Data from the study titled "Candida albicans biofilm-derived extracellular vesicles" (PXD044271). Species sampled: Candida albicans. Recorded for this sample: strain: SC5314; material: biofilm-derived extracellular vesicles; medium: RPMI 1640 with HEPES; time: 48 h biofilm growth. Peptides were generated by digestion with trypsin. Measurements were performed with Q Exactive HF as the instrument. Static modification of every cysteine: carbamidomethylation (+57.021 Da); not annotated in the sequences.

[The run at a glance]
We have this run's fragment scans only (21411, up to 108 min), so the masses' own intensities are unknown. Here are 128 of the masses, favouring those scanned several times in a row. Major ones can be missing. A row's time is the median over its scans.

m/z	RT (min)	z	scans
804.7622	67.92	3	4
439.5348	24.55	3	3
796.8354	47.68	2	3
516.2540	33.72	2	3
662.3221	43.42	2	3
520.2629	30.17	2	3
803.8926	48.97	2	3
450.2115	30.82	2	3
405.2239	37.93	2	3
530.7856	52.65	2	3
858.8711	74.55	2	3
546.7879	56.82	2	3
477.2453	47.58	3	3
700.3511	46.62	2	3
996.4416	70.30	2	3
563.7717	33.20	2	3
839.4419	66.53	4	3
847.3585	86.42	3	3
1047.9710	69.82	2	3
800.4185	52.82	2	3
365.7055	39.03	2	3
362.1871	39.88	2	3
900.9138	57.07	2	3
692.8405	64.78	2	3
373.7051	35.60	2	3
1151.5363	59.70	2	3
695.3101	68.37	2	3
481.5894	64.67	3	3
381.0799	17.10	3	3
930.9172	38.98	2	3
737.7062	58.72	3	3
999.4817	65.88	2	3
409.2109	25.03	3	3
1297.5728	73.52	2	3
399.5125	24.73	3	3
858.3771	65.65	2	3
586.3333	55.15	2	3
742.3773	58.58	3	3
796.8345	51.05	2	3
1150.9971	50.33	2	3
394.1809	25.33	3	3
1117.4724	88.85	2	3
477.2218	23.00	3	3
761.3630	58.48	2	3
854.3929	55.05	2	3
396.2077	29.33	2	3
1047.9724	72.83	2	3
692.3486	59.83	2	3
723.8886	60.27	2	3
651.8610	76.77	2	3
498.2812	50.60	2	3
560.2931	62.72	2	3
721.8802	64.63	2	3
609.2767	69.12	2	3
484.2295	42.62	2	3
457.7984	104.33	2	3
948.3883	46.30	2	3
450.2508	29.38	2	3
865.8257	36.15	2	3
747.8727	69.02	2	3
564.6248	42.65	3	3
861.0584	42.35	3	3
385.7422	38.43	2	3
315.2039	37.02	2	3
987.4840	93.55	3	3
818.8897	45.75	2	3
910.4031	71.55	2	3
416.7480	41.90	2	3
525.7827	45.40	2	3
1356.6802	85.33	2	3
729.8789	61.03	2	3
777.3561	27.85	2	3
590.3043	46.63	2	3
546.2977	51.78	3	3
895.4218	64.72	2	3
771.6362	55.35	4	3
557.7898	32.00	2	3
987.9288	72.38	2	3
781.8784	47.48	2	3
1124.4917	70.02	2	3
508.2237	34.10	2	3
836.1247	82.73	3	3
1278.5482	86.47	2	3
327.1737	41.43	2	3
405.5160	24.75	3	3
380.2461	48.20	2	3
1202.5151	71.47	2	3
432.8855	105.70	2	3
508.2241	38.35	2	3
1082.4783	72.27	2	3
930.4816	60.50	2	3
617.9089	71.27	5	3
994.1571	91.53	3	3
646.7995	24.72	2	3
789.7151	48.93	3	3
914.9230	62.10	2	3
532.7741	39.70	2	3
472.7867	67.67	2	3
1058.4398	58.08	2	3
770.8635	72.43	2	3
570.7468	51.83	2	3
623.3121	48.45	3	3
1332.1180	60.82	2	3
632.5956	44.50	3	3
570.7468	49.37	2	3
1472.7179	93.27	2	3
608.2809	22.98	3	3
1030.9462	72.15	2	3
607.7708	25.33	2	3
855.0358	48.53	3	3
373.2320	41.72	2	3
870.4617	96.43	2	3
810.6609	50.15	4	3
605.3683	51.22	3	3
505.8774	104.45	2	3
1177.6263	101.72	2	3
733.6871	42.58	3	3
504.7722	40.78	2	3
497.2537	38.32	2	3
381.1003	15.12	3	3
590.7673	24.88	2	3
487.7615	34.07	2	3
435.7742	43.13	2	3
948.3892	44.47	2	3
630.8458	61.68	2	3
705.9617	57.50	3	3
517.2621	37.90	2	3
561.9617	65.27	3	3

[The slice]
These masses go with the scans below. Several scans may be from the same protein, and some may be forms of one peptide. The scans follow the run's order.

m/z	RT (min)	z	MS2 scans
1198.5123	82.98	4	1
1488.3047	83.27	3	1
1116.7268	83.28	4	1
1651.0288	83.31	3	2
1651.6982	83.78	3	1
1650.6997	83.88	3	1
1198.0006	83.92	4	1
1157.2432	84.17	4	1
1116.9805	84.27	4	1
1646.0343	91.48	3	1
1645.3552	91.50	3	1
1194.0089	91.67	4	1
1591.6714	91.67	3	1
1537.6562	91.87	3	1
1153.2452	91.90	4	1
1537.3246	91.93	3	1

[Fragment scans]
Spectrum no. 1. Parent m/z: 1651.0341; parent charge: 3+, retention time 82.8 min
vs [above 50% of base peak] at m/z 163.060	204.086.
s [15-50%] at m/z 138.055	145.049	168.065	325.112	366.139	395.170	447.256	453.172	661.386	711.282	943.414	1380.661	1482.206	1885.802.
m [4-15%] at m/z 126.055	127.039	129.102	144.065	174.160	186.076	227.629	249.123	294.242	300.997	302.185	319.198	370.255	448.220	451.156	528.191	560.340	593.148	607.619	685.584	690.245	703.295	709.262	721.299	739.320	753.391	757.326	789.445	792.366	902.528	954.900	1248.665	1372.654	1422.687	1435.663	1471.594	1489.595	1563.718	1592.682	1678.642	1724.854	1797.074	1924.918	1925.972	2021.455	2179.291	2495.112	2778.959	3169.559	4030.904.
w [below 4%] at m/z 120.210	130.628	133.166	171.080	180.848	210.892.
What it could be:
* NSQANASYSLFDDVM[+15.9949]QALQTLQTAK carrying about 2191 Da of N-glycan of unsettled composition - 0.90
Protein: Glucan 1,3-beta-glucosidase BGL2 (BGL2, Q5AMT2)
Matched peaks: y1-H2O = 129.10, ox HexNAc fragment = 138.06, ox HexNAc fragment = 144.07, ox HexNAc-2H2O = 168.07, ox HexNAc-H2O = 186.08, ox HexNAc = 204.09, y3 = 319.20, ox HexHexNAc = 366.14, y4 = 447.26, ox Hex2HexNAc = 528.19, y5 = 560.34, y6 = 661.39, y7 = 789.45, y8 = 902.53, y11 = 1248.67, Y0++ = 1380.66, Y1++ = 1482.21, y15 = 1724.85

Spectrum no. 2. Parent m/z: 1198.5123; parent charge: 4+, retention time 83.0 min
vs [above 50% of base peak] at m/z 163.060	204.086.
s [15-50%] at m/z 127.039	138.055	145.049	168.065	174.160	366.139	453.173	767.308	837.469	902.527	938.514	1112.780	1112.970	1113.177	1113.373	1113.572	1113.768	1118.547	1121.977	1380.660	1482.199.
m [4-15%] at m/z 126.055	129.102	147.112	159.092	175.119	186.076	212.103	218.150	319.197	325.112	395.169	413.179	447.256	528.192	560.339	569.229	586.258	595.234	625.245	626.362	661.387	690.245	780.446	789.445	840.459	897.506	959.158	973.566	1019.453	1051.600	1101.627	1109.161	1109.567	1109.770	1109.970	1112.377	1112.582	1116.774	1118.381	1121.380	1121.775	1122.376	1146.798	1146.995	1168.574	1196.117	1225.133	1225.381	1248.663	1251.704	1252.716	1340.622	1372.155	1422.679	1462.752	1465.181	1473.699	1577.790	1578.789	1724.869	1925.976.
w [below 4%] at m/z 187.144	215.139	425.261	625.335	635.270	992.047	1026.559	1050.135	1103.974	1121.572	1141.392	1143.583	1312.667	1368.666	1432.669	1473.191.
What it could be:
* NSQANASYSLFDDVM[+15.9949]QALQTLQTAK with an N-glycan of about 2029 Da, composition not settled, taking the precursor as the M+2 isotope peak - 0.90
Protein: Glucan 1,3-beta-glucosidase BGL2 (BGL2, Q5AMT2)
Matched peaks: y1-H2O = 129.10, ox HexNAc fragment = 138.06, y1 = 147.11, ox HexNAc-2H2O = 168.07, ox HexNAc-H2O = 186.08, ox HexNAc = 204.09, y2 = 218.15, y3 = 319.20, ox HexHexNAc = 366.14, y4 = 447.26, ox Hex2HexNAc = 528.19, y5 = 560.34, b6-NH3 = 569.23, b6 = 586.26, y6 = 661.39, y7 = 789.45, y8 = 902.53, y9 = 973.57, y10 = 1101.63, y11 = 1248.66, Y0++ = 1380.66, y13 = 1462.75, Y1++ = 1482.20, y14 = 1577.79, y14 isotope = 1578.79

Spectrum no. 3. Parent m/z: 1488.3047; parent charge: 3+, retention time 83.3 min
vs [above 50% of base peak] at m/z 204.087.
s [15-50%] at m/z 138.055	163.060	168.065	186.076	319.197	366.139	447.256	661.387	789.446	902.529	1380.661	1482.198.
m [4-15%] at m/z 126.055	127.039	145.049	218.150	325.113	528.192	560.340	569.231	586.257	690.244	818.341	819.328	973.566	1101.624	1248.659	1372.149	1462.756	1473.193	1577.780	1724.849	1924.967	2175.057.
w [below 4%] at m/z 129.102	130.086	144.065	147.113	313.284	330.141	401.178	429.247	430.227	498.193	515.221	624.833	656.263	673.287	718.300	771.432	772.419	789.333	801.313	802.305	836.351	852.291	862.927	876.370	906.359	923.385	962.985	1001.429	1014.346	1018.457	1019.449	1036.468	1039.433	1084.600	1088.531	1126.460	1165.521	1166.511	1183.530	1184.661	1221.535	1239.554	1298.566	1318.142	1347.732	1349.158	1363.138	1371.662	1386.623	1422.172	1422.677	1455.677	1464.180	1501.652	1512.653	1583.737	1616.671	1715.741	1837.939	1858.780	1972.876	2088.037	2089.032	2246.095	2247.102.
What it could be:
* NSQAN[+1702.5813]ASYSLFDDVM[+15.9949]QALQTLQTAK - 0.90
Protein: Glucan 1,3-beta-glucosidase BGL2 (BGL2, Q5AMT2)
Matched peaks: y1-H2O = 129.10, y1-NH3 = 130.09, ox HexNAc fragment = 138.06, ox HexNAc fragment = 144.07, y1 = 147.11, ox HexNAc-2H2O = 168.07, ox HexNAc-H2O = 186.08, ox HexNAc = 204.09, y2 = 218.15, y3 = 319.20, b3 = 330.14, ox HexHexNAc = 366.14, b4 = 401.18, y4-H2O = 429.25, y4-NH3 = 430.23, y4 = 447.26, b5-NH3 = 498.19, b5 = 515.22, ox Hex2HexNAc = 528.19, y5 = 560.34, b6-NH3 = 569.23, b6 = 586.26, y11++ = 624.83, b7-NH3 = 656.26, y6 = 661.39, b7 = 673.29, y7-H2O = 771.43, y7-NH3 = 772.42, y7 = 789.45, b8-H2O = 818.34, b8-NH3 = 819.33, b8 = 836.35, y15++ = 862.93, y8 = 902.53, b9-NH3 = 906.36, b9 = 923.39, y17++ = 962.99, y9 = 973.57, b10-H2O = 1018.46, b10-NH3 = 1019.45, b10 = 1036.47, y10-NH3 = 1084.60, y10 = 1101.62, b11-H2O = 1165.52, b11-NH3 = 1166.51, b11 = 1183.53, y11-CH4SO = 1184.66, y11 = 1248.66, b12 = 1298.57, y12 = 1347.73, Y0++ = 1380.66, y13 = 1462.76, Y1++ = 1482.20, b14 = 1512.65, y14 = 1577.78, Y2++ = 1583.74, y15 = 1724.85, y16 = 1837.94, b17 = 1858.78, y17 = 1924.97, y18 = 2088.04, y18 isotope = 2089.03, y19 = 2175.06, y20 = 2246.10, y20 isotope = 2247.10

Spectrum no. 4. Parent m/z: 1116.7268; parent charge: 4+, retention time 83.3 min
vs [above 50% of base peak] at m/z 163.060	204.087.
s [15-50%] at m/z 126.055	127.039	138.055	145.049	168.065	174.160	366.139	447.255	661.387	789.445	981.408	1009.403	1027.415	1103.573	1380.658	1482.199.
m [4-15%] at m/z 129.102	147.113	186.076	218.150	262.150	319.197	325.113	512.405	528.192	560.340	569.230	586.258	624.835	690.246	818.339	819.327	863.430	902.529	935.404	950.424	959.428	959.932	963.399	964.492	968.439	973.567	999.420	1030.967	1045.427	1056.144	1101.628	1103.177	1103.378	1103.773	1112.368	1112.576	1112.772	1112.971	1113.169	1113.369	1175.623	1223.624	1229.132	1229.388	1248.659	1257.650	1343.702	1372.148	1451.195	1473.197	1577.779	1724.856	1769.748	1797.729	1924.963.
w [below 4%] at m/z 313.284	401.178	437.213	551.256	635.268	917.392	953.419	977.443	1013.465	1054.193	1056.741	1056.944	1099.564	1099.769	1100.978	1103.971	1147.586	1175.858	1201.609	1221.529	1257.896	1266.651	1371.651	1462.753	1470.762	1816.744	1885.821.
What it could be:
* NSQAN[+1702.5813]ASYSLFDDVM[+15.9949]QALQTLQTAK as its M+1 isotope - 0.90
Protein: Glucan 1,3-beta-glucosidase BGL2 (BGL2, Q5AMT2)
Matched peaks: y1-H2O = 129.10, ox HexNAc fragment = 138.06, y1 = 147.11, ox HexNAc-2H2O = 168.07, ox HexNAc-H2O = 186.08, ox HexNAc = 204.09, y2 = 218.15, y3 = 319.20, ox HexHexNAc = 366.14, b4 = 401.18, y4 = 447.26, ox Hex2HexNAc = 528.19, y5 = 560.34, b6-NH3 = 569.23, b6 = 586.26, y11++ = 624.84, y6 = 661.39, y7 = 789.45, b8-H2O = 818.34, b8-NH3 = 819.33, y8 = 902.53, y9 = 973.57, y10 = 1101.63, y11 = 1248.66, Y0++ = 1380.66, y13 = 1462.75, Y1++ = 1482.20, y14 = 1577.78, y15 = 1724.86, b16-H2O = 1769.75, y17 = 1924.96

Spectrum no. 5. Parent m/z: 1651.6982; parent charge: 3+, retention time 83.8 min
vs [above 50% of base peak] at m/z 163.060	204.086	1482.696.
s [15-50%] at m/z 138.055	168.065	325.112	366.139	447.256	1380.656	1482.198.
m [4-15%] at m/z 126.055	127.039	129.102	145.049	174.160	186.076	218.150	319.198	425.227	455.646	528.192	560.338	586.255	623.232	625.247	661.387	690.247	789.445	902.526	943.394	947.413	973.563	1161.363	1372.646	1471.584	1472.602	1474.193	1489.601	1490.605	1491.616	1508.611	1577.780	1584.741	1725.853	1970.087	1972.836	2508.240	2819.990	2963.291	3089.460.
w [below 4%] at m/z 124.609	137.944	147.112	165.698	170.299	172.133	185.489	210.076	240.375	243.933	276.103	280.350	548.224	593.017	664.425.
What it could be:
* NSQAN[+2190.7932]ASYSLFDDVM[+15.9949]QALQTLQTAK as its M+2 isotope - 0.90
Protein: Glucan 1,3-beta-glucosidase BGL2 (BGL2, Q5AMT2)
Matched peaks: y1-H2O = 129.10, ox HexNAc fragment = 138.06, y1 = 147.11, ox HexNAc-2H2O = 168.07, ox HexNAc-H2O = 186.08, ox HexNAc = 204.09, y2 = 218.15, internal M[+15.9949]Q = 276.10, y3 = 319.20, ox HexHexNAc = 366.14, y4 = 447.26, ox Hex2HexNAc = 528.19, y5 = 560.34, b6 = 586.26, y6 = 661.39, y7 = 789.45, y8 = 902.53, y9 = 973.56, Y0++ = 1380.66, Y1++ = 1482.20, Y1++ isotope = 1482.70, y14 = 1577.78

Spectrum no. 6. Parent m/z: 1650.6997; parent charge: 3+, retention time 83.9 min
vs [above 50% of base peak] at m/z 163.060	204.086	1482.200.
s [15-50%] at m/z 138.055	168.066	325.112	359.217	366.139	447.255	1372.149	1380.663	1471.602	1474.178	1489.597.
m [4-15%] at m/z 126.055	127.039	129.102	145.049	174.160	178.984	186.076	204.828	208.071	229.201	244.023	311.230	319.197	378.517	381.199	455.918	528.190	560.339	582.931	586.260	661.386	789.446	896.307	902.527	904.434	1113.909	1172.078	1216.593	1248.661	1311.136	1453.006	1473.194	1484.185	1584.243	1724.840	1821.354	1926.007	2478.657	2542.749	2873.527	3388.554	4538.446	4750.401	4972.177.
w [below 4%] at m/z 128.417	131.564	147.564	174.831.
What it could be:
* NSQAN[+2188.7398]ASYSLFDDVM[+15.9949]QALQTLQTAK as its M+1 isotope - 0.90
Protein: Glucan 1,3-beta-glucosidase BGL2 (BGL2, Q5AMT2)
Matched peaks: y1-H2O = 129.10, ox HexNAc fragment = 138.06, ox HexNAc-2H2O = 168.07, ox HexNAc-H2O = 186.08, ox HexNAc = 204.09, y3 = 319.20, ox HexHexNAc = 366.14, y4 = 447.26, ox Hex2HexNAc = 528.19, y5 = 560.34, b6 = 586.26, y6 = 661.39, y7 = 789.45, y8 = 902.53, y11 = 1248.66, Y0++ = 1380.66, Y1++ = 1482.20, y15 = 1724.84

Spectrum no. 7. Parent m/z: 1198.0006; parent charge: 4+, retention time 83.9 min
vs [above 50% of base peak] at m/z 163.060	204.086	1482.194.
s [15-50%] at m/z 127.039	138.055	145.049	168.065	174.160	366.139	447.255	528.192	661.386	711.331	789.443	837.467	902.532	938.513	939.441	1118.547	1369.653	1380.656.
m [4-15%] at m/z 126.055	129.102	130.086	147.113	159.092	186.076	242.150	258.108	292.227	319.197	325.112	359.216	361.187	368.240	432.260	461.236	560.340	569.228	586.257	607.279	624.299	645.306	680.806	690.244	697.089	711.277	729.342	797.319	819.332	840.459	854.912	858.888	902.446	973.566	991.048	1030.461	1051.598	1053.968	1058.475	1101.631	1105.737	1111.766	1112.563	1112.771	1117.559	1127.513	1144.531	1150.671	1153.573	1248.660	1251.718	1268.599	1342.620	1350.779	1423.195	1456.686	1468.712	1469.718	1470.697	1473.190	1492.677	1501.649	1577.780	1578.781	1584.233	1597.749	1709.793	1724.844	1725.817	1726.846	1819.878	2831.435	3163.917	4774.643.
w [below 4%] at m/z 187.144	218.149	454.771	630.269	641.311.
What it could be:
* NSQAN[+2026.6870]ASYSLFDDVM[+15.9949]QALQTLQTAK as its M+2 isotope - 0.90
Protein: Glucan 1,3-beta-glucosidase BGL2 (BGL2, Q5AMT2)
Matched peaks: y1-H2O = 129.10, y1-NH3 = 130.09, ox HexNAc fragment = 138.06, y1 = 147.11, ox HexNAc-2H2O = 168.07, ox HexNAc-H2O = 186.08, ox HexNAc = 204.09, y2 = 218.15, y3 = 319.20, ox HexHexNAc = 366.14, y4 = 447.26, ox Hex2HexNAc = 528.19, y5 = 560.34, b6-NH3 = 569.23, b6 = 586.26, y6 = 661.39, y7 = 789.44, b8-NH3 = 819.33, y8 = 902.53, y9 = 973.57, y10 = 1101.63, y11 = 1248.66, Y0++ = 1380.66, Y1++ = 1482.19, y14 = 1577.78, y14 isotope = 1578.78, y15 = 1724.84

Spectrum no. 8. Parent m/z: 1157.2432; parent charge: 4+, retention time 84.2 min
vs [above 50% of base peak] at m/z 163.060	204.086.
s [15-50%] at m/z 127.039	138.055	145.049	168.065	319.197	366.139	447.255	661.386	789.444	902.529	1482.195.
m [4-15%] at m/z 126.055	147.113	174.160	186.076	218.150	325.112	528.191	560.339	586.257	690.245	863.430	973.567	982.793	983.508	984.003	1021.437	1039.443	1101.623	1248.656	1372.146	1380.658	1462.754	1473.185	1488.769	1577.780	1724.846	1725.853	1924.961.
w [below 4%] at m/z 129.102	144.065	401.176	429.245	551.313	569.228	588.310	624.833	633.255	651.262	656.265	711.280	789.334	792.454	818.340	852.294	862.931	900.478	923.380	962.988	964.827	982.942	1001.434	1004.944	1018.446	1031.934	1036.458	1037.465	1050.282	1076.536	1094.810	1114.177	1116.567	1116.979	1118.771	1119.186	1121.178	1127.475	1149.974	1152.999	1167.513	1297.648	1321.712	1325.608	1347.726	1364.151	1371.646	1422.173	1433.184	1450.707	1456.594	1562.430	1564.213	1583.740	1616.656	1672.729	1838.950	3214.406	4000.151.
What it could be:
* NSQAN[+1864.6342]ASYSLFDDVM[+15.9949]QALQTLQTAK as its M+1 isotope - 0.90
Protein: Glucan 1,3-beta-glucosidase BGL2 (BGL2, Q5AMT2)
Matched peaks: y1-H2O = 129.10, ox HexNAc fragment = 138.06, ox HexNAc fragment = 144.07, y1 = 147.11, ox HexNAc-2H2O = 168.07, ox HexNAc-H2O = 186.08, ox HexNAc = 204.09, y2 = 218.15, y3 = 319.20, ox HexHexNAc = 366.14, b4 = 401.18, y4-H2O = 429.25, y4 = 447.26, ox Hex2HexNAc = 528.19, y10++ = 551.31, y5 = 560.34, b6-NH3 = 569.23, b6 = 586.26, y11++ = 624.83, b7-NH3 = 656.27, y6 = 661.39, y7 = 789.44, b8-H2O = 818.34, y15++ = 862.93, y15++ isotope = 863.43, y8 = 902.53, b9 = 923.38, y17++ = 962.99, y9 = 973.57, b10 = 1036.46, b10 isotope = 1037.47, y10 = 1101.62, y11 = 1248.66, y12 = 1347.73, Y0++ = 1380.66, y13 = 1462.75, Y1++ = 1482.20, y14 = 1577.78, Y2++ = 1583.74, y15 = 1724.85, y15 isotope = 1725.85, y17 = 1924.96

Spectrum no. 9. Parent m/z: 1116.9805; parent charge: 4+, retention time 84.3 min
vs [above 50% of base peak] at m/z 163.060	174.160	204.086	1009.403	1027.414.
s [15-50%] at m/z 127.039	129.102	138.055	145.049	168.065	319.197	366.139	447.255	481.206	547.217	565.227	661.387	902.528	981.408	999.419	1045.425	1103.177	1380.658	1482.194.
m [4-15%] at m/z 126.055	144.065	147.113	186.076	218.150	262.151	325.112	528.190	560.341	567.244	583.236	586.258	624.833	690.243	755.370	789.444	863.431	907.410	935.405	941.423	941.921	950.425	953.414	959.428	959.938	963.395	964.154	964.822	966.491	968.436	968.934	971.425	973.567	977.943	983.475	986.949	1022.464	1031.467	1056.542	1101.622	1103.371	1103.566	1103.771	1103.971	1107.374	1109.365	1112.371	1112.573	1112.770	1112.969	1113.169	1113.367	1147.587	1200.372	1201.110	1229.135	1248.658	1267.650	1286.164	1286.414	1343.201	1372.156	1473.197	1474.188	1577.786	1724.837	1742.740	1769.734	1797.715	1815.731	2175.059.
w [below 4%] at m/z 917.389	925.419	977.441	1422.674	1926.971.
What it could be:
* NSQAN[+1702.5813]ASYSLFDDVM[+15.9949]QALQTLQTAK as its M+2 isotope - 0.90
Protein: Glucan 1,3-beta-glucosidase BGL2 (BGL2, Q5AMT2)
Matched peaks: y1-H2O = 129.10, ox HexNAc fragment = 138.06, ox HexNAc fragment = 144.07, y1 = 147.11, ox HexNAc-2H2O = 168.07, ox HexNAc-H2O = 186.08, ox HexNAc = 204.09, y2 = 218.15, y3 = 319.20, ox HexHexNAc = 366.14, y4 = 447.26, ox Hex2HexNAc = 528.19, y5 = 560.34, b6 = 586.26, y11++ = 624.83, y6 = 661.39, y7 = 789.44, y8 = 902.53, y9 = 973.57, y10 = 1101.62, y11 = 1248.66, Y0++ = 1380.66, Y1++ = 1482.19, y14 = 1577.79, y15 = 1724.84, b16-H2O = 1769.73, y19 = 2175.06

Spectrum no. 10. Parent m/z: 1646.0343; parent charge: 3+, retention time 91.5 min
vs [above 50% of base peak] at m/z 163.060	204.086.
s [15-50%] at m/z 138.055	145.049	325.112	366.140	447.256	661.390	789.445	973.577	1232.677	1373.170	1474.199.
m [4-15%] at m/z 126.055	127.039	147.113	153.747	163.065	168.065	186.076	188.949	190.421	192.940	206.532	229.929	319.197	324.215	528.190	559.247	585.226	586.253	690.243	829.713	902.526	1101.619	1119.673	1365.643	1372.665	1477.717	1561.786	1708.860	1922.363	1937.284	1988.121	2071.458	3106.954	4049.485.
What it could be:
* NSQAN[+2190.7932]ASYSLFDDVMQALQTLQTAK as its M+1 isotope - 0.90
Protein: Glucan 1,3-beta-glucosidase BGL2 (BGL2, Q5AMT2)
Matched peaks: ox HexNAc fragment = 138.06, y1 = 147.11, ox HexNAc-2H2O = 168.07, ox HexNAc-H2O = 186.08, ox HexNAc = 204.09, y3 = 319.20, ox HexHexNAc = 366.14, y4 = 447.26, ox Hex2HexNAc = 528.19, b6 = 586.25, y6 = 661.39, y7 = 789.45, y8 = 902.53, y9 = 973.58, y10 = 1101.62, y11 = 1232.68, Y0++ = 1372.67, Y0++ isotope = 1373.17, Y1++ = 1474.20, y14 = 1561.79, y15 = 1708.86

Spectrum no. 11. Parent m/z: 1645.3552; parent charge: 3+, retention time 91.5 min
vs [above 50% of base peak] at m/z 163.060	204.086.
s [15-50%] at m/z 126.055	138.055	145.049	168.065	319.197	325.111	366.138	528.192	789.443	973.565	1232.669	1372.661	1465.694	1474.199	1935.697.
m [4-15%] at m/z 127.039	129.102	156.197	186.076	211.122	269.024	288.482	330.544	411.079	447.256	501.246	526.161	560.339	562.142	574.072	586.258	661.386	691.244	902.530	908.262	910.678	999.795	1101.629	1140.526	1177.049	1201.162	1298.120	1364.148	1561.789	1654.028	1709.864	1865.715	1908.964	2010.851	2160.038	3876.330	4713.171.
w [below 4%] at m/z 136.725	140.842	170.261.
What it could be:
* NSQAN[+2188.7398]ASYSLFDDVMQALQTLQTAK as its M+1 isotope - 0.90
Protein: Glucan 1,3-beta-glucosidase BGL2 (BGL2, Q5AMT2)
Matched peaks: y1-H2O = 129.10, ox HexNAc fragment = 138.06, ox HexNAc-2H2O = 168.07, ox HexNAc-H2O = 186.08, ox HexNAc = 204.09, y3 = 319.20, ox HexHexNAc = 366.14, y4 = 447.26, ox Hex2HexNAc = 528.19, y5 = 560.34, b6 = 586.26, y6 = 661.39, y7 = 789.44, y8 = 902.53, y9 = 973.57, y10 = 1101.63, y11 = 1232.67, Y0++ = 1372.66, Y1++ = 1474.20, y14 = 1561.79, y17 = 1908.96

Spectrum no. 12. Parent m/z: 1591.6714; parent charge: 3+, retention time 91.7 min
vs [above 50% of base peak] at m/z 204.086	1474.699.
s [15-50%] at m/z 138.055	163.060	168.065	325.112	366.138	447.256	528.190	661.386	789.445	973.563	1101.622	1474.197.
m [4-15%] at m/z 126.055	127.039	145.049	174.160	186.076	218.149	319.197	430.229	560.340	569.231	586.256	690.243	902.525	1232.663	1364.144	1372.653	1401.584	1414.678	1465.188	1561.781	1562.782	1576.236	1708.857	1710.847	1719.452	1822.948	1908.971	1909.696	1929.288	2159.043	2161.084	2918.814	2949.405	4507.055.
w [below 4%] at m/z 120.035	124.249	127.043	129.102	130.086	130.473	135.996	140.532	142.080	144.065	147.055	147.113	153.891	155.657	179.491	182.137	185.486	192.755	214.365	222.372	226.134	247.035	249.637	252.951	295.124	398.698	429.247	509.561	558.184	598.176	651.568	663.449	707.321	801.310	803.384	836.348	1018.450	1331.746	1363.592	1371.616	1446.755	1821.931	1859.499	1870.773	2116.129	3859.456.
What it could be:
* NSQAN[+2026.6870]ASYSLFDDVMQALQTLQTAK as its M+2 isotope - 0.90
Protein: Glucan 1,3-beta-glucosidase BGL2 (BGL2, Q5AMT2)
Matched peaks: y1-H2O = 129.10, y1-NH3 = 130.09, ox HexNAc fragment = 138.06, ox HexNAc fragment = 144.07, y1 = 147.11, ox HexNAc-2H2O = 168.07, ox HexNAc-H2O = 186.08, ox HexNAc = 204.09, y2 = 218.15, y3 = 319.20, ox HexHexNAc = 366.14, y4-H2O = 429.25, y4-NH3 = 430.23, y4 = 447.26, ox Hex2HexNAc = 528.19, y5 = 560.34, b6-NH3 = 569.23, b6 = 586.26, y6 = 661.39, y7 = 789.45, b8 = 836.35, y8 = 902.53, y9 = 973.56, b10-H2O = 1018.45, y10 = 1101.62, y11 = 1232.66, y12 = 1331.75, Y0++ = 1372.65, y13 = 1446.76, Y1++ = 1474.20, Y1++ isotope = 1474.70, y14 = 1561.78, y14 isotope = 1562.78, y15 = 1708.86, y16 = 1821.93, y16 isotope = 1822.95, y17 = 1908.97, y19 = 2159.04

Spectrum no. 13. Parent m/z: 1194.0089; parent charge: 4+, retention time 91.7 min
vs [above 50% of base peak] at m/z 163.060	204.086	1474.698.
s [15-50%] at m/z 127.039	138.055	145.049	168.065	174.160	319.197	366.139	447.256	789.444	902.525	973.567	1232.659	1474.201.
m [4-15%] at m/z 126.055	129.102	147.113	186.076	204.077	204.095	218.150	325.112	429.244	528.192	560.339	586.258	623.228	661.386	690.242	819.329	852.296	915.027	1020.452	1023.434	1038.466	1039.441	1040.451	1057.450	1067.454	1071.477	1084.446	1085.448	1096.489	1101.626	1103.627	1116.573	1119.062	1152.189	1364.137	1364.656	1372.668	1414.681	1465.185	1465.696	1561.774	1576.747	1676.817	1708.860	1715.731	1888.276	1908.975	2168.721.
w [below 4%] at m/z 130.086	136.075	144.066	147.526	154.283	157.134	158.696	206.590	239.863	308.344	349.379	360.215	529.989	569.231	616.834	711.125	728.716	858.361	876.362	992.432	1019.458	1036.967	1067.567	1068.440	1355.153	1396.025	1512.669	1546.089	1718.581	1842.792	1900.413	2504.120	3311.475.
What it could be:
* NSQAN[+2026.6870]ASYSLFDDVMQALQTLQTAK as its M+2 isotope - 0.90
Protein: Glucan 1,3-beta-glucosidase BGL2 (BGL2, Q5AMT2)
Matched peaks: y1-H2O = 129.10, y1-NH3 = 130.09, Y immonium = 136.08, ox HexNAc fragment = 138.06, ox HexNAc fragment = 144.07, y1 = 147.11, ox HexNAc-2H2O = 168.07, ox HexNAc-H2O = 186.08, ox HexNAc = 204.09, y2 = 218.15, y3 = 319.20, ox HexHexNAc = 366.14, y4-H2O = 429.24, y4 = 447.26, ox Hex2HexNAc = 528.19, y5 = 560.34, b6-NH3 = 569.23, b6 = 586.26, y11++ = 616.83, y6 = 661.39, y7 = 789.44, b8-NH3 = 819.33, y8 = 902.53, y9 = 973.57, y10 = 1101.63, y11 = 1232.66, Y0++ = 1372.67, Y1++ = 1474.20, Y1++ isotope = 1474.70, b14 = 1512.67, y14 = 1561.77, y15 = 1708.86, b17 = 1842.79, y17 = 1908.98

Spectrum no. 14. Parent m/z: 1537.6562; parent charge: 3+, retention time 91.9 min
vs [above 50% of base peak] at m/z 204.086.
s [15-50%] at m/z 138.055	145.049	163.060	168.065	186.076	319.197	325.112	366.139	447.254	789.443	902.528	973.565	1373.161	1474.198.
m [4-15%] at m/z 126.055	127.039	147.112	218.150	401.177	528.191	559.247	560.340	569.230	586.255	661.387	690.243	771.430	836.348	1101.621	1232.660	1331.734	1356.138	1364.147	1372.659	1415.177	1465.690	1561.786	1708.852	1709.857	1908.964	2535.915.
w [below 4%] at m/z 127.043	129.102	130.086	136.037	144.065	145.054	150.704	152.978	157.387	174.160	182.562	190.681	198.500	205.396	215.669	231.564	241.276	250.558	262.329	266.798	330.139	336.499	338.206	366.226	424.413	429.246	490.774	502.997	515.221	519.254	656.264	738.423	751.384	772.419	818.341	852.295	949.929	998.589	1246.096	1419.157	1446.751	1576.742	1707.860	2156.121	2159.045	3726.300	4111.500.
What it could be:
* NSQAN[+1864.6342]ASYSLFDDVMQALQTLQTAK as its M+2 isotope - 0.90
Protein: Glucan 1,3-beta-glucosidase BGL2 (BGL2, Q5AMT2)
Matched peaks: y1-H2O = 129.10, y1-NH3 = 130.09, ox HexNAc fragment = 138.06, ox HexNAc fragment = 144.07, y1 = 147.11, ox HexNAc-2H2O = 168.07, ox HexNAc-H2O = 186.08, ox HexNAc = 204.09, y2 = 218.15, y3 = 319.20, b3 = 330.14, ox HexHexNAc = 366.14, b4 = 401.18, y4-H2O = 429.25, y4 = 447.25, b5 = 515.22, ox Hex2HexNAc = 528.19, y5 = 560.34, b6-NH3 = 569.23, b6 = 586.26, b7-NH3 = 656.26, y6 = 661.39, y7-H2O = 771.43, y7-NH3 = 772.42, y7 = 789.44, b8-H2O = 818.34, b8 = 836.35, y8 = 902.53, y9 = 973.57, y10 = 1101.62, y11 = 1232.66, y12 = 1331.73, Y0++ = 1372.66, Y0++ isotope = 1373.16, y13 = 1446.75, Y1++ = 1474.20, y14 = 1561.79, y15 = 1708.85, y15 isotope = 1709.86, y17 = 1908.96, y19 = 2159.05

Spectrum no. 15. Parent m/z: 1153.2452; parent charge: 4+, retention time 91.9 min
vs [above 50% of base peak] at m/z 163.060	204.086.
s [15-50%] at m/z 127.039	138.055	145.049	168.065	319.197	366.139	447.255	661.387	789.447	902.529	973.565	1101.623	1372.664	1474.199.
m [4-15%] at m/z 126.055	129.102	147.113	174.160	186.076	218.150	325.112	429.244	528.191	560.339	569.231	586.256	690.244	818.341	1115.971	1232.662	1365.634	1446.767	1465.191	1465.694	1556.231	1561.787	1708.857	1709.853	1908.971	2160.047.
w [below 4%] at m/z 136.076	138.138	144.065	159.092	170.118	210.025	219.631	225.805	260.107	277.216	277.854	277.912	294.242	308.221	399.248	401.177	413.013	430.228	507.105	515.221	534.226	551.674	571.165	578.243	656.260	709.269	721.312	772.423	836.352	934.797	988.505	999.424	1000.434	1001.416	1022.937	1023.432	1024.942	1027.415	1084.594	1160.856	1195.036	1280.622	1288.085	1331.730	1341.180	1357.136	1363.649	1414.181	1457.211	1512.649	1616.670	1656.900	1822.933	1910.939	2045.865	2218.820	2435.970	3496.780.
What it could be:
* NSQAN[+1864.6342]ASYSLFDDVMQALQTLQTAK as its M+1 isotope - 0.90
Protein: Glucan 1,3-beta-glucosidase BGL2 (BGL2, Q5AMT2)
Matched peaks: y1-H2O = 129.10, Y immonium = 136.08, ox HexNAc fragment = 138.06, ox HexNAc fragment = 144.07, y1 = 147.11, ox HexNAc-2H2O = 168.07, ox HexNAc-H2O = 186.08, ox HexNAc = 204.09, y2 = 218.15, internal MQ = 260.11, y3 = 319.20, ox HexHexNAc = 366.14, b4 = 401.18, y4-H2O = 429.24, y4-NH3 = 430.23, y4 = 447.26, b5 = 515.22, ox Hex2HexNAc = 528.19, y5 = 560.34, b6-NH3 = 569.23, b6 = 586.26, b7-NH3 = 656.26, y6 = 661.39, y7-NH3 = 772.42, y7 = 789.45, b8-H2O = 818.34, b8 = 836.35, y8 = 902.53, y9 = 973.57, y10-NH3 = 1084.59, y10 = 1101.62, y11 = 1232.66, y12 = 1331.73, Y0++ = 1372.66, y13 = 1446.77, Y1++ = 1474.20, b14 = 1512.65, y14 = 1561.79, y15 = 1708.86, y15 isotope = 1709.85, y17 = 1908.97

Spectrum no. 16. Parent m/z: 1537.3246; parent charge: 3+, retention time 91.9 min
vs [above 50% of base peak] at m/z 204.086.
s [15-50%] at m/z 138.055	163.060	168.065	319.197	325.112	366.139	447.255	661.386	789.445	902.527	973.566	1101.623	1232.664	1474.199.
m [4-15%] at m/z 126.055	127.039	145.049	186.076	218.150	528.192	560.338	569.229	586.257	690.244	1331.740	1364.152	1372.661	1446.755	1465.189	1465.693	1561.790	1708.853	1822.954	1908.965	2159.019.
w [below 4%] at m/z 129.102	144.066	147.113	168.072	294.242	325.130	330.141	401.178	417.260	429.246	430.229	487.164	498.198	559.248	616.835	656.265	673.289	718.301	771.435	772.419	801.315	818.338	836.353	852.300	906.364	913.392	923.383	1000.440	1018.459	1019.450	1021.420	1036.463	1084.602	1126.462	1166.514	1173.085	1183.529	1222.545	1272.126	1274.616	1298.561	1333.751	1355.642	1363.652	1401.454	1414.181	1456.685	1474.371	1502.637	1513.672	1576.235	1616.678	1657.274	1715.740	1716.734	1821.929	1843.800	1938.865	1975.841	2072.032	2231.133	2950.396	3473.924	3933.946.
What it could be:
* NSQAN[+1864.6342]ASYSLFDDVMQALQTLQTAK as its M+1 isotope - 0.90
Protein: Glucan 1,3-beta-glucosidase BGL2 (BGL2, Q5AMT2)
Matched peaks: y1-H2O = 129.10, ox HexNAc fragment = 138.06, ox HexNAc fragment = 144.07, y1 = 147.11, ox HexNAc-2H2O = 168.07, ox HexNAc-H2O = 186.08, ox HexNAc = 204.09, y2 = 218.15, y3 = 319.20, b3 = 330.14, ox HexHexNAc = 366.14, b4 = 401.18, y4-H2O = 429.25, y4-NH3 = 430.23, y4 = 447.26, b5-NH3 = 498.20, ox Hex2HexNAc = 528.19, y5 = 560.34, b6-NH3 = 569.23, b6 = 586.26, y11++ = 616.84, b7-NH3 = 656.27, y6 = 661.39, b7 = 673.29, y7-H2O = 771.44, y7-NH3 = 772.42, y7 = 789.45, b8-H2O = 818.34, b8 = 836.35, y8 = 902.53, b9-NH3 = 906.36, b9 = 923.38, y9 = 973.57, b10-H2O = 1018.46, b10-NH3 = 1019.45, b10 = 1036.46, y10-NH3 = 1084.60, y10 = 1101.62, b11-NH3 = 1166.51, b11 = 1183.53, y11 = 1232.66, y23++ = 1272.13, b12 = 1298.56, y12 = 1331.74, Y0++ = 1372.66, y13 = 1446.76, Y1++ = 1474.20, y14 = 1561.79, y15 = 1708.85, y16 = 1821.93, y17 = 1908.97, b18-NH3 = 1938.87, y18 = 2072.03

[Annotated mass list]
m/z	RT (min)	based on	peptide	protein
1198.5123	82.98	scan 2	NSQANASYSLFDDVM[+15.9949]QALQTLQTAK with an N-glycan of about 2029 Da, composition not settled, taking the precursor as the M+2 isotope peak	BGL2
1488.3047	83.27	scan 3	NSQAN[+1702.5813]ASYSLFDDVM[+15.9949]QALQTLQTAK	BGL2
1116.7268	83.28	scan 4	NSQAN[+1702.5813]ASYSLFDDVM[+15.9949]QALQTLQTAK as its M+1 isotope	BGL2
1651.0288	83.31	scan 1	NSQANASYSLFDDVM[+15.9949]QALQTLQTAK, glycosylated (about 2191 Da of glycan, composition uncertain)	BGL2
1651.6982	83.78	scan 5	NSQAN[+2190.7932]ASYSLFDDVM[+15.9949]QALQTLQTAK as its M+2 isotope	BGL2
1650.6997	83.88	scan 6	NSQAN[+2188.7398]ASYSLFDDVM[+15.9949]QALQTLQTAK as its M+1 isotope	BGL2
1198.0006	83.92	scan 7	NSQAN[+2026.6870]ASYSLFDDVM[+15.9949]QALQTLQTAK as its M+2 isotope	BGL2
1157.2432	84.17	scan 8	NSQAN[+1864.6342]ASYSLFDDVM[+15.9949]QALQTLQTAK as its M+1 isotope	BGL2
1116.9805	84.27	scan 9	NSQAN[+1702.5813]ASYSLFDDVM[+15.9949]QALQTLQTAK as its M+2 isotope	BGL2
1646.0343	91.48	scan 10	NSQAN[+2190.7932]ASYSLFDDVMQALQTLQTAK as its M+1 isotope	BGL2
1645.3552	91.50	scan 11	NSQAN[+2188.7398]ASYSLFDDVMQALQTLQTAK as its M+1 isotope	BGL2
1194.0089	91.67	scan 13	NSQAN[+2026.6870]ASYSLFDDVMQALQTLQTAK as its M+2 isotope	BGL2
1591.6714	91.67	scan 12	NSQAN[+2026.6870]ASYSLFDDVMQALQTLQTAK as its M+2 isotope	BGL2
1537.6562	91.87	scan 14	NSQAN[+1864.6342]ASYSLFDDVMQALQTLQTAK as its M+2 isotope	BGL2
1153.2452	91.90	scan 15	NSQAN[+1864.6342]ASYSLFDDVMQALQTLQTAK as its M+1 isotope	BGL2
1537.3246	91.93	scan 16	NSQAN[+1864.6342]ASYSLFDDVMQALQTLQTAK as its M+1 isotope	BGL2